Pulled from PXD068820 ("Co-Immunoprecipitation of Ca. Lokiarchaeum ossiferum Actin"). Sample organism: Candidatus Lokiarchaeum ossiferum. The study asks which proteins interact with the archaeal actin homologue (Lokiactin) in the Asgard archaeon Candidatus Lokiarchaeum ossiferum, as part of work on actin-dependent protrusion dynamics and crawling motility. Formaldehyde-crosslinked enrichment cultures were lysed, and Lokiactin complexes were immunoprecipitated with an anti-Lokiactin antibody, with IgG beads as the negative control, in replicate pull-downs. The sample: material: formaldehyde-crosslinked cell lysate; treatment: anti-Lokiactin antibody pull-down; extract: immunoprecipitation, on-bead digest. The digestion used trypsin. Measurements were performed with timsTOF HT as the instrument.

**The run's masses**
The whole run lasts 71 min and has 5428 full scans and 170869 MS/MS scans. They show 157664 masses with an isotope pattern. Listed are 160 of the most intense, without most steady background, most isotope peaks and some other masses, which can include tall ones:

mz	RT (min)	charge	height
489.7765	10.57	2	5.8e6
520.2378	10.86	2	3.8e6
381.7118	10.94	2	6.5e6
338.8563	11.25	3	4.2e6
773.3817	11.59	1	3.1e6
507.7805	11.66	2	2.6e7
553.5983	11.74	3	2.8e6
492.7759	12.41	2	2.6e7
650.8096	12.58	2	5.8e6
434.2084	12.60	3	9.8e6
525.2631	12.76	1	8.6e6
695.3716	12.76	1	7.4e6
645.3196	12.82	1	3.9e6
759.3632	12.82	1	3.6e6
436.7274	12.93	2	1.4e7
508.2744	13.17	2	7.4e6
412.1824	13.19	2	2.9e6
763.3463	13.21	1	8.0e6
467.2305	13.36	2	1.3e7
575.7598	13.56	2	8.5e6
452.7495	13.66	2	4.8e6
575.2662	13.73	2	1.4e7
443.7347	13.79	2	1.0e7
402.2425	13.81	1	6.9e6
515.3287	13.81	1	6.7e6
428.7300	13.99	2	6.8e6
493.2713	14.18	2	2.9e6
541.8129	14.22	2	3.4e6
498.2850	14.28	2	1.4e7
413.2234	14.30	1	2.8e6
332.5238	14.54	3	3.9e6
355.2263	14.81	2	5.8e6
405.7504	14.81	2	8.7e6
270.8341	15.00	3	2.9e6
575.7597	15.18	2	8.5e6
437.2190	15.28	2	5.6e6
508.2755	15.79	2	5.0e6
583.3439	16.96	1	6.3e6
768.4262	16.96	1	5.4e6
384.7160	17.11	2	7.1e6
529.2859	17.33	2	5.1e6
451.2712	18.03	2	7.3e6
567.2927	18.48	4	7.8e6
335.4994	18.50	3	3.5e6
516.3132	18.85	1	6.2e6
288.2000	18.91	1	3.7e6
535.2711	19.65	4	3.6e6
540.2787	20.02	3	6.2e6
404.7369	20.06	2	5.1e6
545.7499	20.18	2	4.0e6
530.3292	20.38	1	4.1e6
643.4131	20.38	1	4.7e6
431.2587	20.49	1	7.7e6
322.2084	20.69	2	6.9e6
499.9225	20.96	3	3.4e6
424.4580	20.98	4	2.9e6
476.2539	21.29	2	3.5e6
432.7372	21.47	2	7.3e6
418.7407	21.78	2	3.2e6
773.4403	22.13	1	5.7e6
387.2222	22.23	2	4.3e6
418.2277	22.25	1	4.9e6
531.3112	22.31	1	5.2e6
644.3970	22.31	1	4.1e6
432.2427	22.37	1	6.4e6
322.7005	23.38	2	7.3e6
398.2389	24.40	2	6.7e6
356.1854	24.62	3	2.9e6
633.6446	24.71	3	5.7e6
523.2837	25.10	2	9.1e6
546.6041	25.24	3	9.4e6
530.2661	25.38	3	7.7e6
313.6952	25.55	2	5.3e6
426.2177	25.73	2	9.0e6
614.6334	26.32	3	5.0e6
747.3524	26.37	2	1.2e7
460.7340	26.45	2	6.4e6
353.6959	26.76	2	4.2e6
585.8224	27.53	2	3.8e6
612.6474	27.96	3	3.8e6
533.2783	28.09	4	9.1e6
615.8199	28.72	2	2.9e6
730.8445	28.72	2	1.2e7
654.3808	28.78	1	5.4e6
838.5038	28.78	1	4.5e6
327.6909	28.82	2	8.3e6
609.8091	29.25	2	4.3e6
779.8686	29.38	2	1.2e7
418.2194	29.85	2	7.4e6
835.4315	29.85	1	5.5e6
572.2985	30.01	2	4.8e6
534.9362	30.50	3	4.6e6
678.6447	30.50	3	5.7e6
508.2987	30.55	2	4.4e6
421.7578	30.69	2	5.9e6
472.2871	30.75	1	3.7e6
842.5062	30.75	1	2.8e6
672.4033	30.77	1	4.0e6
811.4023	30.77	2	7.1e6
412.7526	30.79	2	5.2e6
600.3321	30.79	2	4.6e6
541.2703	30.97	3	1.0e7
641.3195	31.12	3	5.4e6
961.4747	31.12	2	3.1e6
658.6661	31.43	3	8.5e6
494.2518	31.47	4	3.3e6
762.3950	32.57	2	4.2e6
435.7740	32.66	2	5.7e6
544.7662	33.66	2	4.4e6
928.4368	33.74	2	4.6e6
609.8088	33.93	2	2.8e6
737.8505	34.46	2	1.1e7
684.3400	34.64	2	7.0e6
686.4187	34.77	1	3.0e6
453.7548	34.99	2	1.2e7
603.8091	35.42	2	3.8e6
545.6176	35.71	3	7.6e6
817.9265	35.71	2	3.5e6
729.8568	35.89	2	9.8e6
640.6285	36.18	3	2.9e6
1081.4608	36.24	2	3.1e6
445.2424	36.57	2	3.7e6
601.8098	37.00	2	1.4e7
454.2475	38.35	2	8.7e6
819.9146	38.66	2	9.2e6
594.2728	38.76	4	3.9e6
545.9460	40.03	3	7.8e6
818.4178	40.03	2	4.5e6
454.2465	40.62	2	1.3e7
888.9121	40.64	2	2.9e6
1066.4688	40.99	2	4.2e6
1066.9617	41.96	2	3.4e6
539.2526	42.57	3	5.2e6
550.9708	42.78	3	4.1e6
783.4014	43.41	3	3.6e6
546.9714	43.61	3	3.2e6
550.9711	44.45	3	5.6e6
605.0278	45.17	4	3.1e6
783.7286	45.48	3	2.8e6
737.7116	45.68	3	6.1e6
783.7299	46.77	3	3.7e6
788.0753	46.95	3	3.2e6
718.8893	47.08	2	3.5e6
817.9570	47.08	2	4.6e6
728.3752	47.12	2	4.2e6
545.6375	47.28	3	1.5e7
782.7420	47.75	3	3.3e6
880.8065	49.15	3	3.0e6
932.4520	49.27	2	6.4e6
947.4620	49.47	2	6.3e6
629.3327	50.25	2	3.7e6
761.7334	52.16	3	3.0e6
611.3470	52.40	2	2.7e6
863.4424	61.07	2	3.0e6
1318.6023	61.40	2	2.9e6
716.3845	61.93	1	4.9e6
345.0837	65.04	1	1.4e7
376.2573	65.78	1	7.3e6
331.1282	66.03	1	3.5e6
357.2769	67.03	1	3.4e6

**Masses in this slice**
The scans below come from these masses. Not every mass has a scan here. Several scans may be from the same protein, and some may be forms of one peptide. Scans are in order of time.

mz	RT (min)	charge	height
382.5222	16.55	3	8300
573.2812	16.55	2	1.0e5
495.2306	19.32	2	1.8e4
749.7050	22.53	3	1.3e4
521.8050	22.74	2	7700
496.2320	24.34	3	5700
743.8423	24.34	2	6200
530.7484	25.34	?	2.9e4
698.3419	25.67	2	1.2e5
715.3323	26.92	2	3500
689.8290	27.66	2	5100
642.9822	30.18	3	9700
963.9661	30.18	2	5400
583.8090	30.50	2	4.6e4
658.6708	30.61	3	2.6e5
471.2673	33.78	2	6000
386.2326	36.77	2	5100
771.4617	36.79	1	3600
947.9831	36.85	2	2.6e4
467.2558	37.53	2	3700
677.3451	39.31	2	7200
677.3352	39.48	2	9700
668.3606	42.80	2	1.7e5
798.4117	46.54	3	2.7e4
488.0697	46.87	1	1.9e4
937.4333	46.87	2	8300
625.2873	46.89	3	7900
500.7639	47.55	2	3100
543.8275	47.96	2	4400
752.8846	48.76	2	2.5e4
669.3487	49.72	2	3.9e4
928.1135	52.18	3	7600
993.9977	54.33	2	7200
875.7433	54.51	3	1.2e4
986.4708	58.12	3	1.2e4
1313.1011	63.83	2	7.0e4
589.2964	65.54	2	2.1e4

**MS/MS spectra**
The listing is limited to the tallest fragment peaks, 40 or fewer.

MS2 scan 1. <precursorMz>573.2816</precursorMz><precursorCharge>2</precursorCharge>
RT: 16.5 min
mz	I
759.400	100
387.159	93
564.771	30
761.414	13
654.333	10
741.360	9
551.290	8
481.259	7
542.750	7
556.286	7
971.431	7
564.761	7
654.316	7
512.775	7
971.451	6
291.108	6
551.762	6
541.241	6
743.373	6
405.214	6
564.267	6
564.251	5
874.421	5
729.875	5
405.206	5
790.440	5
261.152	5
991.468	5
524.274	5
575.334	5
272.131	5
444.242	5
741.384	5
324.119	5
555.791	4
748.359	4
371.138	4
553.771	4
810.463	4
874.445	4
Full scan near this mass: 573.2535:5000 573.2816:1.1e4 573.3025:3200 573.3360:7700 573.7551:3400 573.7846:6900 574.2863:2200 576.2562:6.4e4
ID: RDDPGLSTER
Confidence: very high, 99%
Other candidates: none
Identified fragments: b2 272.131 | b3 387.159 | y3 405.206 | b5 541.241 | precursor-H2O(2+) 564.267 | precursor-NH3(2+) 564.771 | b6 654.316 | b7 741.360 | y7-H2O 741.384 | y7 759.400 | y8 874.421 | b9 971.451

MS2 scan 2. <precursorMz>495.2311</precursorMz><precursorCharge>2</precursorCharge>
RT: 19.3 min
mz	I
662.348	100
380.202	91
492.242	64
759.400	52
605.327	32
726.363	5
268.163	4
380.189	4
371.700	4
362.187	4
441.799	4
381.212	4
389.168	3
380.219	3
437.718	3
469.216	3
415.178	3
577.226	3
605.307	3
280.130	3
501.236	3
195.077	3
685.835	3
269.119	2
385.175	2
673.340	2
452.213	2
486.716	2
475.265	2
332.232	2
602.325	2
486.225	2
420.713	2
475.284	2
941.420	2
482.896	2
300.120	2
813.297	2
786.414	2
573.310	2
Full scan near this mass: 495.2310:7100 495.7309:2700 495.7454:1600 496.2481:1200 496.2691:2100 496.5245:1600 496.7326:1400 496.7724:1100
ID: DDPGLSTER
Confidence: very high, 99%
Other candidates: none
Identified fragments: a3 300.120 | y7(2+) 380.202 | y8(2+) 437.718 | precursor-H2O(2+) 486.225 | precursor-NH3(2+) 486.716 | y4 492.242 | y5 605.327 | y6 662.348 | y7 759.400

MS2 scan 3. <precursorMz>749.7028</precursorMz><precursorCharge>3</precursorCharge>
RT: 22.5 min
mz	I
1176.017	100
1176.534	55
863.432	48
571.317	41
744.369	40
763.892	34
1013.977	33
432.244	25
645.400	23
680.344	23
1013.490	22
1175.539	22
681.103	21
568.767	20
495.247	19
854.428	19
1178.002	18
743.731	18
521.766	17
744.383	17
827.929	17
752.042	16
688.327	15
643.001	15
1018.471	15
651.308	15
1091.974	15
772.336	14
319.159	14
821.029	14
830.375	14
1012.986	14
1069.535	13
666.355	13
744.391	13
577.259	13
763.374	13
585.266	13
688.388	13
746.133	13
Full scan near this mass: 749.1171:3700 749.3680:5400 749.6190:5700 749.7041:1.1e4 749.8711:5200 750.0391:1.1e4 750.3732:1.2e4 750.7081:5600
ID: not identified

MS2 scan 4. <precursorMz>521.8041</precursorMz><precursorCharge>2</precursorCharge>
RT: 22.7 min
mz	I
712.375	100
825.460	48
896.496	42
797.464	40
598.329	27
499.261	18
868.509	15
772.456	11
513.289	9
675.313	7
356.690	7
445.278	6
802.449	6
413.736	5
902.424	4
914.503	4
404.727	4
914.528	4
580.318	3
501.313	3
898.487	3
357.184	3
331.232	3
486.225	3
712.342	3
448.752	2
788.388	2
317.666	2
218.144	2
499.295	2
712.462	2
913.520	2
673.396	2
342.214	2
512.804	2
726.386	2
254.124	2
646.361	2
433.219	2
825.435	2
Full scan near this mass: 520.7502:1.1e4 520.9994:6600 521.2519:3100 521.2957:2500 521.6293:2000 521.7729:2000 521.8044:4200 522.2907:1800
ID: NRVEVNLAK
Confidence: very high, 99%
Other candidates: none
Identified fragments: b2-NH3 254.124 | y3 331.232 | b6(2+) 356.690 | y4 445.278 | b8(2+) 448.752 | b4 499.261 | precursor-H2O(2+) 512.804 | precursor-NH3(2+) 513.289 | b5-H2O 580.318 | b5 598.329 | y6 673.396 | b6 712.375 | y7 772.456 | a7 797.464 | b7 825.460 | b8 896.496

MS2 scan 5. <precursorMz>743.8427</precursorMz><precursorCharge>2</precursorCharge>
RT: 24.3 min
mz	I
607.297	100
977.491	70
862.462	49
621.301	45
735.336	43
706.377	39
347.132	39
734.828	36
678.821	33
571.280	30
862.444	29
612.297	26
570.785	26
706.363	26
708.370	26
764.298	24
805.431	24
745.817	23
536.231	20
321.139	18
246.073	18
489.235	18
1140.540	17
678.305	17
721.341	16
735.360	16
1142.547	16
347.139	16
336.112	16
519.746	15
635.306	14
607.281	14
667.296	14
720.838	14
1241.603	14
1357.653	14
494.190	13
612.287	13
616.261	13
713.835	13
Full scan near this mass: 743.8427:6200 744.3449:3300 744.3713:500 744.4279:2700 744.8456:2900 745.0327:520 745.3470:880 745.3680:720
ID: MNTYDGVVGSC[+57.0215]KR
Confidence: very high, 99%
Other candidates: none
Identified fragments: b3 347.139 | int(NTYD) 494.190 | y10(2+) 570.785 | y5 607.297 | y11-H2O(2+) 612.297 | y11(2+) 621.301 | y6 706.363 | precursor-H2O(2+) 734.828 | precursor-NH3(2+) 735.336 | b7-NH3 764.298 | y7 805.431 | y8 862.462 | y9 977.491 | y10 1140.540 | y11 1241.603

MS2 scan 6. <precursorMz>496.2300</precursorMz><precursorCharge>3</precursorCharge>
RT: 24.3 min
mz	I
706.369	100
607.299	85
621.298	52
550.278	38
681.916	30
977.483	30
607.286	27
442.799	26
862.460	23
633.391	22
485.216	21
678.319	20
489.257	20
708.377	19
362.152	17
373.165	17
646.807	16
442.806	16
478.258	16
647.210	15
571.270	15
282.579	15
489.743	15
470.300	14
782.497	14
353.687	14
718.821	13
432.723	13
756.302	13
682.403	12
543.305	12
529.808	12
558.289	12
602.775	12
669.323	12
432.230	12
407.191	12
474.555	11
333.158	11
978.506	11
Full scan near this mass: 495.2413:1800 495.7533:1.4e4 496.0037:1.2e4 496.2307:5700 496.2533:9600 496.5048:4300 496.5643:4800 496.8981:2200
The same neutral mass as scan 5, at another charge and at about the same time. Shared peaks include that scan's y5, y6, y8, y9 and y11(2+).
ID: MNTYDGVVGSC[+57.0215]KR
Confidence: very high, 99%
Other candidates: none
Identified fragments: y6(2+) 353.687 | y4 550.278 | y5 607.299 | y11(2+) 621.298 | y12-H2O(2+) 669.323 | y12(2+) 678.319 | y6 706.369 | y8 862.460 | y9 977.483

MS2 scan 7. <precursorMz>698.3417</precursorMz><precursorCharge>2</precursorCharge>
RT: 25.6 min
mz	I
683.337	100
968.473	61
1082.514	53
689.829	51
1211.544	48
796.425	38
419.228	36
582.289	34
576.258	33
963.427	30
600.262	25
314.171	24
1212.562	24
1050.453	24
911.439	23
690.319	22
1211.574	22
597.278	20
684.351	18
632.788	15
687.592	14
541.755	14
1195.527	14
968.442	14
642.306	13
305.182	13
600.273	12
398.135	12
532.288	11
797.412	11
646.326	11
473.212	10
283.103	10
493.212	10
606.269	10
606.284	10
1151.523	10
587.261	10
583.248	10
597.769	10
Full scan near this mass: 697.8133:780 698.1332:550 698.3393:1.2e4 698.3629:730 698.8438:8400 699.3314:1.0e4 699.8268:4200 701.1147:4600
ID: IAENGDITYNGTK
Confidence: very high, 99%
Other candidates: none
Identified fragments: y3 305.182 | b3 314.171 | y4 419.228 | y10(2+) 541.755 | y5 582.289 | y11-H2O(2+) 597.278 | y11-NH3(2+) 597.769 | b6 600.262 | y11(2+) 606.284 | y12-H2O(2+) 632.788 | y6 683.337 | precursor-NH3(2+) 689.829 | y7 796.425 | y8 911.439 | y9 968.473 | y10 1082.514 | y11 1211.544

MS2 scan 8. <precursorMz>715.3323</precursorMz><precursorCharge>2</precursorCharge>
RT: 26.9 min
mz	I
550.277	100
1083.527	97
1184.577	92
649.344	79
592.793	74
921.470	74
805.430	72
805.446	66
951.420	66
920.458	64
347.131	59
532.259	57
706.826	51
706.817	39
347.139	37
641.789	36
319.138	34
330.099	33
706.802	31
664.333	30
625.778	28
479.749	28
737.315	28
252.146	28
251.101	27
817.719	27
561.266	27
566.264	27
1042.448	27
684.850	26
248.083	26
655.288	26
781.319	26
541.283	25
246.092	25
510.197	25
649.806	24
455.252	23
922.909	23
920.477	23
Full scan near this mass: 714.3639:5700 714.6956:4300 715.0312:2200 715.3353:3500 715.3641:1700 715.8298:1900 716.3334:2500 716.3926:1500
Against scan 6, the neutral mass is about 57.02 Da lighter. Shifted by that mass, divided by the ion's charge: scan 6's y5 to 550.277, y6 to 649.344, y8 to 805.430, y9 to 920.458, y11(2+) to 592.793.
ID: MNTYDGVVGSCKR
Confidence: very high, 99%
Other candidates: none
Identified fragments: b2 246.092 | a3 319.138 | b3 347.139 | b4 510.197 | y5-H2O 532.259 | y5 550.277 | y11(2+) 592.793 | y6 649.344 | y12(2+) 649.806 | precursor-NH3(2+) 706.817 | b7 781.319 | y8 805.430 | y9 920.458 | y10 1083.527 | y11 1184.577

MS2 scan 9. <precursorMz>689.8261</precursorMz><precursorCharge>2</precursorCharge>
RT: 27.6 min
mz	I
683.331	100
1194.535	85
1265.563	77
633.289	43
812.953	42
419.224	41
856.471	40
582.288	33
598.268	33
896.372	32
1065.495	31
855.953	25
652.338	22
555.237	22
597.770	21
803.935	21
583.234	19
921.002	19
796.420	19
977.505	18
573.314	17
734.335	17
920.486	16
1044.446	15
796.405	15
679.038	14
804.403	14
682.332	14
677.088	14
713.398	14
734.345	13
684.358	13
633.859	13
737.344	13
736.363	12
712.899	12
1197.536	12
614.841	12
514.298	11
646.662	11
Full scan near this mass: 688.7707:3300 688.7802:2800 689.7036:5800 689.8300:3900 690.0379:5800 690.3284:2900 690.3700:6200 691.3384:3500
Against scan 7, the neutral mass is about 17.03 Da lighter. Recurring here: scan 7's y4, y5, y6 and y7. Moved by the same mass, divided by the ion's charge: scan 7's b6 to 583.234, y10 to 1065.495, y11 to 1194.535, y11(2+) to 597.770.
ID: IAEN[-17.0265]GDITYNGTK
Confidence: moderate, 70%
Other candidates: none
Identified fragments: y4 419.224 | a6 555.237 | y5 582.288 | b6 583.234 | y11(2+) 597.770 | y12(2+) 633.289 | y6 683.331 | y7 796.420 | y10 1065.495 | y11 1194.535 | y12 1265.563

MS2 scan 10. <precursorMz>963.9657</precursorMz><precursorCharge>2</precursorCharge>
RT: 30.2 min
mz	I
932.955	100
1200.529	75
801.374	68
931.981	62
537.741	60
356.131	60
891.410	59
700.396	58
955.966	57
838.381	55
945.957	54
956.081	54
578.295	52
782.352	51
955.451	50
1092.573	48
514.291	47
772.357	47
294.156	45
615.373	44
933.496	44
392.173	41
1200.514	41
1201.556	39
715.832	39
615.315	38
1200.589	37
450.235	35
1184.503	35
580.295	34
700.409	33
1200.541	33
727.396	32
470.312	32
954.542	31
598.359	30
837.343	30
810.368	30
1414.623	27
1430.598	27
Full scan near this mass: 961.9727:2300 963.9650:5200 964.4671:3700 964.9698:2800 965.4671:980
ID: VGGIGITEPEHGSDAVNM[+15.9949]K
Confidence: high, 90%
Other candidates: none
Identified fragments: y5 578.295 | b7 598.359 | b8 727.396 | y14(2+) 772.357 | precursor-NH3(2+) 955.451 | y11 1200.529

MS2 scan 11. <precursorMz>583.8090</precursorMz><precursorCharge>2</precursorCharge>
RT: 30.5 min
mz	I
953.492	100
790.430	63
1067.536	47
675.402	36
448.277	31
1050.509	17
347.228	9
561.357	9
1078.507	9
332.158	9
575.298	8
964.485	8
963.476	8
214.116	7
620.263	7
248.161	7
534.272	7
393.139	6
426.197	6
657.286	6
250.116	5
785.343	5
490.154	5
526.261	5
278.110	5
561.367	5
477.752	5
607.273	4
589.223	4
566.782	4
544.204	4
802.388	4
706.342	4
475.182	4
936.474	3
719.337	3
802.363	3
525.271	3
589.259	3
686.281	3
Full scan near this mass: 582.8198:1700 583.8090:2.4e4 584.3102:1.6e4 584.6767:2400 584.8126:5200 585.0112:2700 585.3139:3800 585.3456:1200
ID: VNYDNITVTK
Confidence: very high, 99%
Other candidates: none
Identified fragments: b2 214.116 | y2 248.161 | y3 347.228 | int(NYD) 393.139 | y4 448.277 | b4-NH3 475.182 | y9-H2O(2+) 525.271 | y9(2+) 534.272 | y5 561.357 | precursor-NH3(2+) 575.298 | b5-NH3 589.223 | y6 675.402 | b6 719.337 | y7 790.430 | b7-H2O 802.363 | y8-NH3 936.474 | y8 953.492 | y9-NH3 1050.509 | y9 1067.536

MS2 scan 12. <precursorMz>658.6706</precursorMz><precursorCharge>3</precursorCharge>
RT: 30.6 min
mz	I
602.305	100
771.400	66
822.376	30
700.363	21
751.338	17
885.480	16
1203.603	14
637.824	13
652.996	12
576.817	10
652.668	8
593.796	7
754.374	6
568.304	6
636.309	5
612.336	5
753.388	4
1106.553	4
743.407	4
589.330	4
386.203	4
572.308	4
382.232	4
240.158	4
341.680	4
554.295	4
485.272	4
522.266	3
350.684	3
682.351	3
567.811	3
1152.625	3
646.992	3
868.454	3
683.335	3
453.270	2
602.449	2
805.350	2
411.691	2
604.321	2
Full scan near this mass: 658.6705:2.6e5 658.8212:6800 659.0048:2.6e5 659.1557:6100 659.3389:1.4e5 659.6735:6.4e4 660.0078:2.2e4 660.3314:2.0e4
ID: LRVEDSANSAGVVC[+57.0215]DIIR
Confidence: very low, 35%
Other candidates: none
Identified fragments: b6-H2O(2+) 341.680 | b6(2+) 350.684 | b7(2+) 386.203 | b10(2+) 522.266 | y11-NH3(2+) 593.796 | y11(2+) 602.305 | y12(2+) 637.824 | precursor-H2O(3+) 652.668 | precursor-NH3(3+) 652.996 | b6-H2O 682.351 | b6-NH3 683.335 | b6 700.363 | a7 743.407 | b7-H2O 753.388 | b7-NH3 754.374 | b7 771.400 | y11 1203.603

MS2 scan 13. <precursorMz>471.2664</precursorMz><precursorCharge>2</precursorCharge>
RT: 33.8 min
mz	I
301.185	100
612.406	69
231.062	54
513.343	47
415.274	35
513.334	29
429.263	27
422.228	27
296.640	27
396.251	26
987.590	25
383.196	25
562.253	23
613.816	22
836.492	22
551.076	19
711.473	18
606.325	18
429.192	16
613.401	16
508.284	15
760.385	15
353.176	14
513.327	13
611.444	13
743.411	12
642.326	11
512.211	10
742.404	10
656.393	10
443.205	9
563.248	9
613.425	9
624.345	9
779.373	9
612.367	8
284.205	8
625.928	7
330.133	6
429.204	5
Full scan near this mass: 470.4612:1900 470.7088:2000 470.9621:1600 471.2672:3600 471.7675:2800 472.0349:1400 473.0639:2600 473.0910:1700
ID: DDVVVIPGK
Confidence: very high, 99%
Other candidates: none
Identified fragments: b2 231.062 | y3 301.185 | b3 330.133 | b4 429.204 | y5 513.343 | y6 612.406 | y7 711.473

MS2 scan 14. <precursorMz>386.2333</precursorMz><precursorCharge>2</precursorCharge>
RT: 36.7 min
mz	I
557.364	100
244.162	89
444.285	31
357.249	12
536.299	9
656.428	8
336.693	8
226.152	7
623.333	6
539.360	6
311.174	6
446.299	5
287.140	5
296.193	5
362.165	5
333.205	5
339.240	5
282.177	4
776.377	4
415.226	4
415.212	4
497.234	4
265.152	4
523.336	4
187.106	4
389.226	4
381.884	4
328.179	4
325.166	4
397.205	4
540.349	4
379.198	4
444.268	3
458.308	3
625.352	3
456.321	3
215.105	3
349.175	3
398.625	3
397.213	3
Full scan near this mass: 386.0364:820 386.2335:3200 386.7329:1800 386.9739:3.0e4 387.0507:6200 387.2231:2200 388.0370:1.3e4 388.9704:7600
ID: DVLSIPK
Confidence: very high, 99%
Other candidates: none
Identified fragments: a2 187.106 | b2 215.105 | y2 244.162 | y3-H2O 339.240 | y3 357.249 | b4-H2O 397.205 | b4 415.226 | y4 444.285 | y5-H2O 539.360 | y5-NH3 540.349 | y5 557.364 | b6 625.352 | y6 656.428

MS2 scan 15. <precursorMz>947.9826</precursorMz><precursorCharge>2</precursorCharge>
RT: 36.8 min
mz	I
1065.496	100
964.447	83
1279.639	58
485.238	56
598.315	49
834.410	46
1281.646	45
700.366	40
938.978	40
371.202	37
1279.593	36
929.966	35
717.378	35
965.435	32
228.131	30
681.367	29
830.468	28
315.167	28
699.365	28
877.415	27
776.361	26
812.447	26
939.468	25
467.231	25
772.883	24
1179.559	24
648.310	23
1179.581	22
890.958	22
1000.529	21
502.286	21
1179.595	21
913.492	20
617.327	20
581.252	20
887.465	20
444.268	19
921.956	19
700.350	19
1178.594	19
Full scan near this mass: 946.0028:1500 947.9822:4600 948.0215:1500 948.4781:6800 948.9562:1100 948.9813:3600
ID: NLSSTLTLTSTQYNSHK
Confidence: very high, 99%
Other candidates: none
Identified fragments: b2 228.131 | b3 315.167 | y3 371.202 | y4-H2O 467.231 | y4 485.238 | b6-H2O 598.315 | y5 648.310 | b7-H2O 699.365 | b7-NH3 700.350 | b7 717.378 | y6 776.361 | b8-H2O 812.447 | b8 830.468 | y15(2+) 834.410 | y7 877.415 | y16(2+) 890.958 | b9-H2O 913.492 | precursor-H2O(2+) 938.978 | precursor-NH3(2+) 939.468 | y8 964.447 | b10-H2O 1000.529 | y9 1065.496 | y10 1178.594 | y10+i 1179.595 | y11 1279.639

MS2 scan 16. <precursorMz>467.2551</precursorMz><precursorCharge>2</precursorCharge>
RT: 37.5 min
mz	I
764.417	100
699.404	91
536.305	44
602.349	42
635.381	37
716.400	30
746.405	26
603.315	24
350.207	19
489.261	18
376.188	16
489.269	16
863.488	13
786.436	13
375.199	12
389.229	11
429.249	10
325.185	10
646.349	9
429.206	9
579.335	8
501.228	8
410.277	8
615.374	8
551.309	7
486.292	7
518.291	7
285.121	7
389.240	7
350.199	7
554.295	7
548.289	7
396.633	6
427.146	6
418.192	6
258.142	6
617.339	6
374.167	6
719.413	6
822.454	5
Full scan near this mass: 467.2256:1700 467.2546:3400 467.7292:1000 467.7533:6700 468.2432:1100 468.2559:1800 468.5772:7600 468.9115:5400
ID: FSPLGGIDK
Confidence: high, 85%
Other candidates: none
Identified fragments: int(PLGG) 325.185 | y7(2+) 350.207 | y5 489.269 | y6 602.349 | y7 699.404 | y8 786.436

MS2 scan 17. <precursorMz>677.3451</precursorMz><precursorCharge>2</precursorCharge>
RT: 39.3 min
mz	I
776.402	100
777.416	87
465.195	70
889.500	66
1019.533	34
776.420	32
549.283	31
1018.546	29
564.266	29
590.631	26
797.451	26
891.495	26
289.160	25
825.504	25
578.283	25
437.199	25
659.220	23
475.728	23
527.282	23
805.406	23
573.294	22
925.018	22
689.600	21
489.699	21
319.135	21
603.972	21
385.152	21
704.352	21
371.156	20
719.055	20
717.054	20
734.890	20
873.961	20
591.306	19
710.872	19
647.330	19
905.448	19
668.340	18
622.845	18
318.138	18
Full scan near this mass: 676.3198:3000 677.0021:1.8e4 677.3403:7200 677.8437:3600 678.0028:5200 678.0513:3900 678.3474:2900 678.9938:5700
ID: ATYEIVQLM[+15.9949]GGR
Confidence: very high, 99%
Other candidates: none
Identified fragments: y3 289.160 | b4 465.195 | y5 549.283 | b5 578.283 | y10(2+) 591.306 | precursor-H2O(2+) 668.340 | y7 776.402 | a7 777.416 | b7 805.406 | y8 889.500 | y9 1018.546

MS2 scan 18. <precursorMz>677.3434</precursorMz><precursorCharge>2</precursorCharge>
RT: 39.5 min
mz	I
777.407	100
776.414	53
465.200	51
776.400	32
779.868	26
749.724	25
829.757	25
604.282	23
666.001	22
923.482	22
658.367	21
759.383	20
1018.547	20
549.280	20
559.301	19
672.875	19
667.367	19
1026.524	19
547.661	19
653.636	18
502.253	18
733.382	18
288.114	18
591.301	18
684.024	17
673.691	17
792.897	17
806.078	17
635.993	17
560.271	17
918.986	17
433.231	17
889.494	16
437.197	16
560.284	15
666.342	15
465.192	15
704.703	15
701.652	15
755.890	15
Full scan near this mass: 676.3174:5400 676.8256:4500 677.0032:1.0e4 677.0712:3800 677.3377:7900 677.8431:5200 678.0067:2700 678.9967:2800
The same precursor as scan 17 and at about the same time. The peaks in common include scan 17's b4, y5, y7, y8, y9 and y10(2+).
ID: ATYEIVQLM[+15.9949]GGR
Confidence: high, 90%
Other candidates: none
Identified fragments: b4 465.200 | y5 549.280 | y10-CH4SO(2+) 559.301 | b5-H2O 560.271 | y10(2+) 591.301 | y7-NH3 759.383 | y7 776.414 | y8 889.494 | y9 1018.547

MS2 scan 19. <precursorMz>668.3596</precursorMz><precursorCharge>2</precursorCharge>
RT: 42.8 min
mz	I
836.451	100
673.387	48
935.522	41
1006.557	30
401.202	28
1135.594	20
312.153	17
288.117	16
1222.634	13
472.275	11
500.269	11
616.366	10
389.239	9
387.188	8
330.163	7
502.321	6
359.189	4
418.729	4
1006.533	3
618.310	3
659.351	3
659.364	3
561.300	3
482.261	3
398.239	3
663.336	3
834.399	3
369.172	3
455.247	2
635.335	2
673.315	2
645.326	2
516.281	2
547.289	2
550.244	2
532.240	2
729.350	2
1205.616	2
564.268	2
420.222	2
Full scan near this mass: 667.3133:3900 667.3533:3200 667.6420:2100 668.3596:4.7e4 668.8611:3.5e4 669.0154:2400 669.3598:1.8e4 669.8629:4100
ID: LSEAVYGNLLEK
Confidence: very high, 99%
Other candidates: none
Identified fragments: int(SEA) 288.117 | b3-H2O 312.153 | b3 330.163 | int(SEAV) 387.188 | y3 389.239 | int(GNLL) 398.239 | b4 401.202 | y7(2+) 418.729 | a5 472.275 | b5-H2O 482.261 | b5 500.269 | y4 502.321 | y5 616.366 | a6 635.335 | b6-H2O 645.326 | precursor-H2O(2+) 659.351 | b6 663.336 | y6 673.387 | b8 834.399 | y7 836.451 | y8 935.522 | y9 1006.557 | y10 1135.594 | y11-NH3 1205.616 | y11 1222.634

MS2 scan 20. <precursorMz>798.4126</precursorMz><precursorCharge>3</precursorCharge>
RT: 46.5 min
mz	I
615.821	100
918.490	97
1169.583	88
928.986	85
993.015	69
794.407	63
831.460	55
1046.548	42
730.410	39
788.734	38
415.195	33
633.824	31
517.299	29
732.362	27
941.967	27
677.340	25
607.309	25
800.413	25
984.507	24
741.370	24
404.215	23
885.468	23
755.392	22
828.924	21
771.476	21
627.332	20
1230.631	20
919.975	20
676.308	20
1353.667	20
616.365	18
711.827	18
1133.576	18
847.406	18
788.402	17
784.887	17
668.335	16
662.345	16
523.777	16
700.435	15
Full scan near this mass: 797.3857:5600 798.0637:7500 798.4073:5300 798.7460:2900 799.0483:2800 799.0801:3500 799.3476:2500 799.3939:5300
ID: IHRGETPNAMDEATVAILAAQGK
Confidence: low, 60%
Other candidates: none
Identified fragments: b12(2+) 676.308 | b6-NH3 677.340 | y7 700.435 | b13(2+) 711.827 | y8 771.476 | b16(2+) 847.406

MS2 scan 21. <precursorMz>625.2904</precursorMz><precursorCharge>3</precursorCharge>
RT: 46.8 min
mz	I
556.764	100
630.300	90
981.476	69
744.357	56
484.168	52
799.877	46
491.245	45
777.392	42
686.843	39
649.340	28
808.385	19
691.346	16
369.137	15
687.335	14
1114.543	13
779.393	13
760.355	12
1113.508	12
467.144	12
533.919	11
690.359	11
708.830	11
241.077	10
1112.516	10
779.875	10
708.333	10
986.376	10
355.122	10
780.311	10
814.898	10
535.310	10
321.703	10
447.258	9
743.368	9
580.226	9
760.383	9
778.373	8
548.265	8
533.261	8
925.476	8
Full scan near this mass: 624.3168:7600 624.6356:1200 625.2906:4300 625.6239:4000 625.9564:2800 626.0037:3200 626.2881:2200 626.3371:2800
ID: EEQDLFMGFQDVC[+57.0215]KK
Confidence: very high, 99%
Other candidates: none
Identified fragments: b3-H2O 369.137 | b4-H2O 484.168 | y8(2+) 491.245 | y9(2+) 556.764 | y10(2+) 630.300 | y5 649.340 | y11(2+) 686.843 | y12(2+) 744.357 | y6 777.392 | y13-NH3(2+) 799.877 | y13(2+) 808.385 | y8 981.476 | y9 1112.516

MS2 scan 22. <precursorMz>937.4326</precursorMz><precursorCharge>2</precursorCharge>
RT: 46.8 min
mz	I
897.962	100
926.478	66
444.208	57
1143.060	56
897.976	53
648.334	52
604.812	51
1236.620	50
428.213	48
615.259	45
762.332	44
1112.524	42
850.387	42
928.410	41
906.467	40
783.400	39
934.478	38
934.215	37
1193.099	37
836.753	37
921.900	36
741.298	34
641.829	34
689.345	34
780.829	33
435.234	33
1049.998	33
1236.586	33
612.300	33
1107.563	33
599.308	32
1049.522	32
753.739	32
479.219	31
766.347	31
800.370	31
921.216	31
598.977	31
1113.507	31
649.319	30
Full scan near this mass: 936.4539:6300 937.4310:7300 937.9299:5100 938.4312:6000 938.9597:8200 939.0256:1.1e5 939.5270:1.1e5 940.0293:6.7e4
ID: EEQDLFMGFQDVC[+57.0215]KK
Confidence: low, 60%
Other candidates: none
Identified fragments: y3 435.234 | b5 615.259 | b6 762.332 | y7-H2O 906.467 | precursor-H2O(2+) 928.410 | y9 1112.524

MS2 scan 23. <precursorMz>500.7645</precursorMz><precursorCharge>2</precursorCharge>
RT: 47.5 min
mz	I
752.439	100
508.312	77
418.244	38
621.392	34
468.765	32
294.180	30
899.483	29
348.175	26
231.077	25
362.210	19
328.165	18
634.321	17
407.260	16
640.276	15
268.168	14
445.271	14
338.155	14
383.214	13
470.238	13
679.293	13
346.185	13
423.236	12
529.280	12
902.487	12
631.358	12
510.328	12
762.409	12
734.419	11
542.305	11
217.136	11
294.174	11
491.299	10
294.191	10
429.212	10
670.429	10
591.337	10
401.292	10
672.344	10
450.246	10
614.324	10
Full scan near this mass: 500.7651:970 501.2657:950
ID: TM[+15.9949]MLTLFK
Confidence: very high, 99%
Other candidates: none
Identified fragments: b2-H2O 231.077 | y2 294.180 | int(TLF) 362.210 | y3 407.260 | y7(2+) 450.246 | precursor-CH4SO(2+) 468.765 | y4 508.312 | y5 621.392 | y6-H2O 734.419 | y6 752.439 | y7 899.483

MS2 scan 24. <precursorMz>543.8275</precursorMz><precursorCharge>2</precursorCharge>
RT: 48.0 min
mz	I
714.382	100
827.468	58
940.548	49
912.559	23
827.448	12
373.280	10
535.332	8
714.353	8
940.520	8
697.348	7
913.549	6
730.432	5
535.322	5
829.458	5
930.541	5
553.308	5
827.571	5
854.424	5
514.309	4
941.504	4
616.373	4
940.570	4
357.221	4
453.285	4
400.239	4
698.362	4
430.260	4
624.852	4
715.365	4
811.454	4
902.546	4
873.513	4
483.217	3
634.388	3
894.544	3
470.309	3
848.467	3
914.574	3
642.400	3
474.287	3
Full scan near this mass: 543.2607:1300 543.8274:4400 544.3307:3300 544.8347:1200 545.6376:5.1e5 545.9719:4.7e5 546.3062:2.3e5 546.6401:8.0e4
ID: RISIEDLLK
Confidence: very high, 98%
Other candidates: none
Identified fragments: b3 357.221 | y3 373.280 | y7-H2O(2+) 400.239 | b4-NH3 453.285 | b4 470.309 | precursor-NH3(2+) 535.322 | b6-NH3 697.348 | b6 714.382 | y6 730.432 | b7 827.468 | y8 930.541 | b8 940.548

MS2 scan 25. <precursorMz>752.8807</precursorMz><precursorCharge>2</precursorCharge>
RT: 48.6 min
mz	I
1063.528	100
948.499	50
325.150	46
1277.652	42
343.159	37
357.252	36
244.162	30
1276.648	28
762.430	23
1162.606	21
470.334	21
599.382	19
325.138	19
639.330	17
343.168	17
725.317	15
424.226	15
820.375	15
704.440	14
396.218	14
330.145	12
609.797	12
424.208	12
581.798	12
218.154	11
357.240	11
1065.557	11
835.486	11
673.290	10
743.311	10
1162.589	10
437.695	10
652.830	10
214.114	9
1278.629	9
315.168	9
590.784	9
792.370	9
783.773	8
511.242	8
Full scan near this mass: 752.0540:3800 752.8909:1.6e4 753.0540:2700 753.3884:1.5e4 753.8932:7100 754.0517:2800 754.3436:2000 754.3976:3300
ID: EVNVDDAYEILPK
Confidence: very high, 99%
Other candidates: none
Identified fragments: y2 244.162 | a3 315.168 | b3-H2O 325.150 | b3 343.159 | y3 357.252 | b4-H2O 424.226 | y4 470.334 | y10(2+) 581.798 | y5 599.382 | b7-H2O 725.317 | b7 743.311 | y6 762.430 | y8 948.499 | y9 1063.528 | y10 1162.606 | y11 1276.648 | y11+i 1277.652

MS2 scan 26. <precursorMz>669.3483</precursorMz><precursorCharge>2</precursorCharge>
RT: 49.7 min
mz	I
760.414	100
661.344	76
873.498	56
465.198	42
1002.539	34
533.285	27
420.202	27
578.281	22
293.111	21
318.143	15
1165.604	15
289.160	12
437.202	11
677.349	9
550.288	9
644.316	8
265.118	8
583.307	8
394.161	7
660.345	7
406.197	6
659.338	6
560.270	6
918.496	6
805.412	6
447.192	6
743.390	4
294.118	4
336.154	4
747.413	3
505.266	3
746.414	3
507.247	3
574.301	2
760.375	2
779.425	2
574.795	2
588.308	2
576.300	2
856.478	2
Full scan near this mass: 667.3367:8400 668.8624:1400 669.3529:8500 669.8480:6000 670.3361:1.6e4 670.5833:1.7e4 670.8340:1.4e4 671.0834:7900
Relative to scan 18, the neutral mass is about 15.99 Da lighter. Shared peaks include scan 18's b4. Shifted by that mass, divided by the ion's charge: that scan's y5 to 533.285, y7 to 760.414, y8 to 873.498, y9 to 1002.539, y10(2+) to 583.307.
ID: ATYEIVQLMGGR
Confidence: very high, 99%
Other candidates: none
Identified fragments: int(TY) 265.118 | y3 289.160 | int(YE) 293.111 | b3-H2O 318.143 | b3 336.154 | int(TYE) 394.161 | int(YEI) 406.197 | y4 420.202 | a4 437.202 | b4-H2O 447.192 | b4 465.198 | int(YEIV) 505.266 | int(TYEI) 507.247 | y5 533.285 | a5 550.288 | b5-H2O 560.270 | y10-H2O(2+) 574.301 | y10-NH3(2+) 574.795 | b5 578.281 | y10(2+) 583.307 | y6-NH3 644.316 | b6-H2O 659.338 | precursor-H2O(2+) 660.345 | y6 661.344 | b6 677.349 | y7-NH3 743.390 | y7 760.414 | b7 805.412 | y8-NH3 856.478 | y8 873.498 | b8 918.496 | y9 1002.539 | y10 1165.604

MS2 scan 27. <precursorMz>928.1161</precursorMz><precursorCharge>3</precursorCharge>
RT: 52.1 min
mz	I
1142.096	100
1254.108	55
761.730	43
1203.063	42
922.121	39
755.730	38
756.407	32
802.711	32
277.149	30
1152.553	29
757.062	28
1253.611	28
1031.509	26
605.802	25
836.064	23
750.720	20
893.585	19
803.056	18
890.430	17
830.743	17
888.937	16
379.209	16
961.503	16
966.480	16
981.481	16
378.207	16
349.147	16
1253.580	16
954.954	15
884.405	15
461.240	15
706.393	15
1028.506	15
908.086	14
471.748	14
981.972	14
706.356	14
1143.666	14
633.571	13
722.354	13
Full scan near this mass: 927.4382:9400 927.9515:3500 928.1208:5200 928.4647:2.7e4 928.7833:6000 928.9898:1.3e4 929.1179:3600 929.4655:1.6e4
ID: IYTTNGAVADYFSTYGVTDISN[+0.9840]PRR
Confidence: very low, 35%
Other candidates: none
Identified fragments: b3 378.207 | b4-H2O 461.240 | y8-NH3(2+) 471.748 | y15(2+) 888.937 | y24(3+) 890.430 | precursor-H2O(3+) 922.121 | y17(2+) 981.972 | y18(2+) 1031.509 | y21(2+) 1152.553 | y22(2+) 1203.063 | y23(2+) 1253.611 | y23(2+)+i 1254.108

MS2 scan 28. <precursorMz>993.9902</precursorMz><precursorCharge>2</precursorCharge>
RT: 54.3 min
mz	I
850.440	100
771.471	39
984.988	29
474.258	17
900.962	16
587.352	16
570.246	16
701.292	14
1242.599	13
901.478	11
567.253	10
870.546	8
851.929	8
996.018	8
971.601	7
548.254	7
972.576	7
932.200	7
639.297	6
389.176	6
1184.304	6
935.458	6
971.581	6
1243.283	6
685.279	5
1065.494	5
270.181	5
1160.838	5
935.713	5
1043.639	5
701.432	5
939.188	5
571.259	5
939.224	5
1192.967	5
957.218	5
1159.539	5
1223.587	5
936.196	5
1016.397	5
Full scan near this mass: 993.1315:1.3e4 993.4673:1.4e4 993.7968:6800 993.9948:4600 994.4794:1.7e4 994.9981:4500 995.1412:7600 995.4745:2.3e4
ID: GETPNAMDEATVAILAAQGK
Confidence: high, 90%
Other candidates: none
Identified fragments: y5 474.258 | b6 570.246 | y6 587.352 | b7 701.292 | y8 771.471 | y17(2+) 850.440 | y9 870.546 | y18(2+) 900.962 | y10 971.581 | precursor-H2O(2+) 984.988 | b10 1016.397

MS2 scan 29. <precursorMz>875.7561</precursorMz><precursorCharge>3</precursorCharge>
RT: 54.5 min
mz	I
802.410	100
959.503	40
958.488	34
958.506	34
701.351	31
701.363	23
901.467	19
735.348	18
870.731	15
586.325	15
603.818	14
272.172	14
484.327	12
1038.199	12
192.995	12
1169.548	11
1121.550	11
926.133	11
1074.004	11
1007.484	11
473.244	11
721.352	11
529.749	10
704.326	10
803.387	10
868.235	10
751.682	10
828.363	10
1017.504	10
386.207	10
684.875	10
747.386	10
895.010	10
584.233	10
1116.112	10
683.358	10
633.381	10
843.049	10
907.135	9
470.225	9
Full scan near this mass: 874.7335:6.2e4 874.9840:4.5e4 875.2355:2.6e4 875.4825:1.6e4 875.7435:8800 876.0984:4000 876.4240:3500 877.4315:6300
ID: IYTTNGAVADYFSTYGVTDISNPR
Confidence: high, 90%
Other candidates: none
Identified fragments: y2 272.172 | y4 473.244 | y5 586.325 | y6-H2O 683.358 | y6 701.363 | b7-NH3 704.326 | b7 721.352 | y7 802.410 | b8-NH3 803.387 | y8 901.467 | y9 958.488 | y20(2+) 1074.004 | y10 1121.550 | b11 1169.548

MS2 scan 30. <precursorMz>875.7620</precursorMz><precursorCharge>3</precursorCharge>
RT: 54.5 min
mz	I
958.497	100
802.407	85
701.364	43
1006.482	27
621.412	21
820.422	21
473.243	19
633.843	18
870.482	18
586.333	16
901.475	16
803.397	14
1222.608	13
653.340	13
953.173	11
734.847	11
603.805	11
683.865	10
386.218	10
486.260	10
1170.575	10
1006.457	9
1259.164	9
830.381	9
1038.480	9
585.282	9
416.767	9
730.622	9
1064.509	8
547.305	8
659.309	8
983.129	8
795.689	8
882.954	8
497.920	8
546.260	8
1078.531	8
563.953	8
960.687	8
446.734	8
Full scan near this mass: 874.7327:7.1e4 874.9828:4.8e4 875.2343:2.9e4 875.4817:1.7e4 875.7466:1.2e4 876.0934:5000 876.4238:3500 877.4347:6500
Same precursor as scan 29 and at about the same time. Recurring here: scan 29's y4, y5, y6, y7, y8 and y9.
ID: IYTTNGAVADYFSTYGVTDISNPR
Confidence: high, 90%
Other candidates: none
Identified fragments: y3 386.218 | y4 473.243 | y5 586.333 | y6 701.364 | y7 802.407 | b8-NH3 803.397 | b8 820.422 | y8 901.475 | y9 958.497 | b10 1006.482 | y11 1222.608

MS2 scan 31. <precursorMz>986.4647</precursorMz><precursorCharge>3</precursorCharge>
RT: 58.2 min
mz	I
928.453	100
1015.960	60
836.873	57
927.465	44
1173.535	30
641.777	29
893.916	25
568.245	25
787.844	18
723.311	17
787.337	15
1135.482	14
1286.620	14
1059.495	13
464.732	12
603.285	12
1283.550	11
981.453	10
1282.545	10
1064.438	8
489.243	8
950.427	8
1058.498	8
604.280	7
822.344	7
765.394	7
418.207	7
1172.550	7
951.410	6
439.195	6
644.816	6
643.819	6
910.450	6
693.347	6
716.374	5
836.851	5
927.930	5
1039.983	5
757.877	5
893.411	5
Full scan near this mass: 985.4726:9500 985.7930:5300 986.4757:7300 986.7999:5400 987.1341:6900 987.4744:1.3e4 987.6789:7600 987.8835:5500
ID: no reliable match

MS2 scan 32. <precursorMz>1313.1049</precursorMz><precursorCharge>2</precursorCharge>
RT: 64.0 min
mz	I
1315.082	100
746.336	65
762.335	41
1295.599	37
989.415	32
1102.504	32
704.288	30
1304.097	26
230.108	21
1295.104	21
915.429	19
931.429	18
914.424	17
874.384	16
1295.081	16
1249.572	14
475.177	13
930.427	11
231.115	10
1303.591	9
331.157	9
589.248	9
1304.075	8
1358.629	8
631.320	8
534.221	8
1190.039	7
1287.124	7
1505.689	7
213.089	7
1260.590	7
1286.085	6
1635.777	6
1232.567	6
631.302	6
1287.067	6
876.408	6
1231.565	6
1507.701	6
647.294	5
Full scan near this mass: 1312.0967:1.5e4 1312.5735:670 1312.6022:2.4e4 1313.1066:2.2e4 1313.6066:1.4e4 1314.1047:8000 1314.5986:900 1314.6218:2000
ID: YSGSERLDPNQFEEPDIDNAATR with an M+1 precursor
Confidence: very low, 30%
Other candidates: YSGSERLDPNQFEEPDIDN[+0.9840]AATR (very low, 10%)
Deamidation and a 13C precursor both add about 1 Da.
Identified fragments (first sequence): b13(2+) 762.335 | precursor-H2O(2+) 1303.591 | precursor-NH3(2+) 1304.075 | precursor-H2O(2+)+i 1304.097 | y13 1505.689

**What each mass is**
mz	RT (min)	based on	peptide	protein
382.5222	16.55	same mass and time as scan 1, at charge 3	RDDPGLSTER	Crotonobetainyl-CoA reductase (A0ABY6HN16)
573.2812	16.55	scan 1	RDDPGLSTER	Crotonobetainyl-CoA reductase (A0ABY6HN16)
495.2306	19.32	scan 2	DDPGLSTER	Crotonobetainyl-CoA reductase (A0ABY6HN16)
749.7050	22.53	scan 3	not assigned	-
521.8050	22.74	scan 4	NRVEVNLAK	50S ribosomal protein L18e (A0ABY6HW51)
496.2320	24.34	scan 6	MNTYDGVVGSC[+57.0215]KR	Crotonobetainyl-CoA reductase (A0ABY6HN16)
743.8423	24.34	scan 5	MNTYDGVVGSC[+57.0215]KR	Crotonobetainyl-CoA reductase (A0ABY6HN16)
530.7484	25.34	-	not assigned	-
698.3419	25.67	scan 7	IAENGDITYNGTK	Crotonobetainyl-CoA reductase (A0ABY6HN16)
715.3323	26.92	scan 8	MNTYDGVVGSCKR	Crotonobetainyl-CoA reductase (A0ABY6HN16)
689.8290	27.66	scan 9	IAEN[-17.0265]GDITYNGTK (uncertain)	Crotonobetainyl-CoA reductase (A0ABY6HN16), if the peptide is right
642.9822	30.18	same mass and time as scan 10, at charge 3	VGGIGITEPEHGSDAVNM[+15.9949]K	Crotonobetainyl-CoA reductase (A0ABY6HN16)
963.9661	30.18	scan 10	VGGIGITEPEHGSDAVNM[+15.9949]K	Crotonobetainyl-CoA reductase (A0ABY6HN16)
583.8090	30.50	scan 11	VNYDNITVTK	Crotonobetainyl-CoA reductase (A0ABY6HN16)
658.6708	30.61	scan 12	LRVEDSANSAGVVC[+57.0215]DIIR (only a guess)	-
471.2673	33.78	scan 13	DDVVVIPGK	50S ribosomal protein L18e (A0ABY6HW51)
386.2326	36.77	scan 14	DVLSIPK	pyruvate synthase (A0ABY6HRJ8)
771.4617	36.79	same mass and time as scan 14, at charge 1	DVLSIPK	pyruvate synthase (A0ABY6HRJ8)
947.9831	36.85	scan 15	NLSSTLTLTSTQYNSHK	-
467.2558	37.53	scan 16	FSPLGGIDK	Tetrahedral aminopeptidase (A0ABY6HNY3)
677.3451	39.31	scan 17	ATYEIVQLM[+15.9949]GGR	Crotonobetainyl-CoA reductase (A0ABY6HN16)
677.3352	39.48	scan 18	ATYEIVQLM[+15.9949]GGR	Crotonobetainyl-CoA reductase (A0ABY6HN16)
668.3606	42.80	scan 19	LSEAVYGNLLEK	Crotonobetainyl-CoA reductase (A0ABY6HN16)
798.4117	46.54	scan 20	IHRGETPNAMDEATVAILAAQGK (uncertain)	Crotonobetainyl-CoA reductase (A0ABY6HN16), if the peptide is right
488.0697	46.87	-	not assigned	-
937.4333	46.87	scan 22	EEQDLFMGFQDVC[+57.0215]KK (uncertain)	Crotonobetainyl-CoA reductase (A0ABY6HN16), if the peptide is right
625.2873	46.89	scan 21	EEQDLFMGFQDVC[+57.0215]KK	Crotonobetainyl-CoA reductase (A0ABY6HN16)
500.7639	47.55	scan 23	TM[+15.9949]MLTLFK	Crotonobetainyl-CoA reductase (A0ABY6HN16)
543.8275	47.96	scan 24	RISIEDLLK	50S ribosomal protein L18e (A0ABY6HW51)
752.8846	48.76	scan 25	EVNVDDAYEILPK	Crotonobetainyl-CoA reductase (A0ABY6HN16)
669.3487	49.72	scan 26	ATYEIVQLMGGR	Crotonobetainyl-CoA reductase (A0ABY6HN16)
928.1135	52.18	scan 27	IYTTNGAVADYFSTYGVTDISN[+0.9840]PRR (only a guess)	Crotonobetainyl-CoA reductase (A0ABY6HN16), if the peptide is right
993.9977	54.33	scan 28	GETPNAMDEATVAILAAQGK	Crotonobetainyl-CoA reductase (A0ABY6HN16)
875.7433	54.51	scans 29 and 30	IYTTNGAVADYFSTYGVTDISNPR	Crotonobetainyl-CoA reductase (A0ABY6HN16)
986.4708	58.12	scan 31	not assigned	-
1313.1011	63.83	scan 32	YSGSERLDPNQFEEPDIDNAATR with an M+1 precursor (only a guess)	Glycoside hydrolase family 38 central domain-containing protein (A0ABY6HN65), if the peptide is right
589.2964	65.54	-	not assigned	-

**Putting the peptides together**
- Scans 1, 2, 5, 6, 7, 8, 10, 11, 17, 18, 19, 21, 23, 25, 26, 28, 29 and 30: 13 peptides of Crotonobetainyl-CoA reductase (NEF87_001191, A0ABY6HN16). These scans cover residues 14-25, 51-65, 69-81, 91-103, 156-174, 179-215, 217-234, 248-257, 353-372 and 382-393 of its 530 residues. Scans 9, 20, 22 and 27 may belong here too.
- Scans 4, 13 and 24: 3 peptides of 50S ribosomal protein L18e (NEF87_004043, A0ABY6HW51). These scans cover residues 41-49, 57-65 and 98-106 of its 118 residues.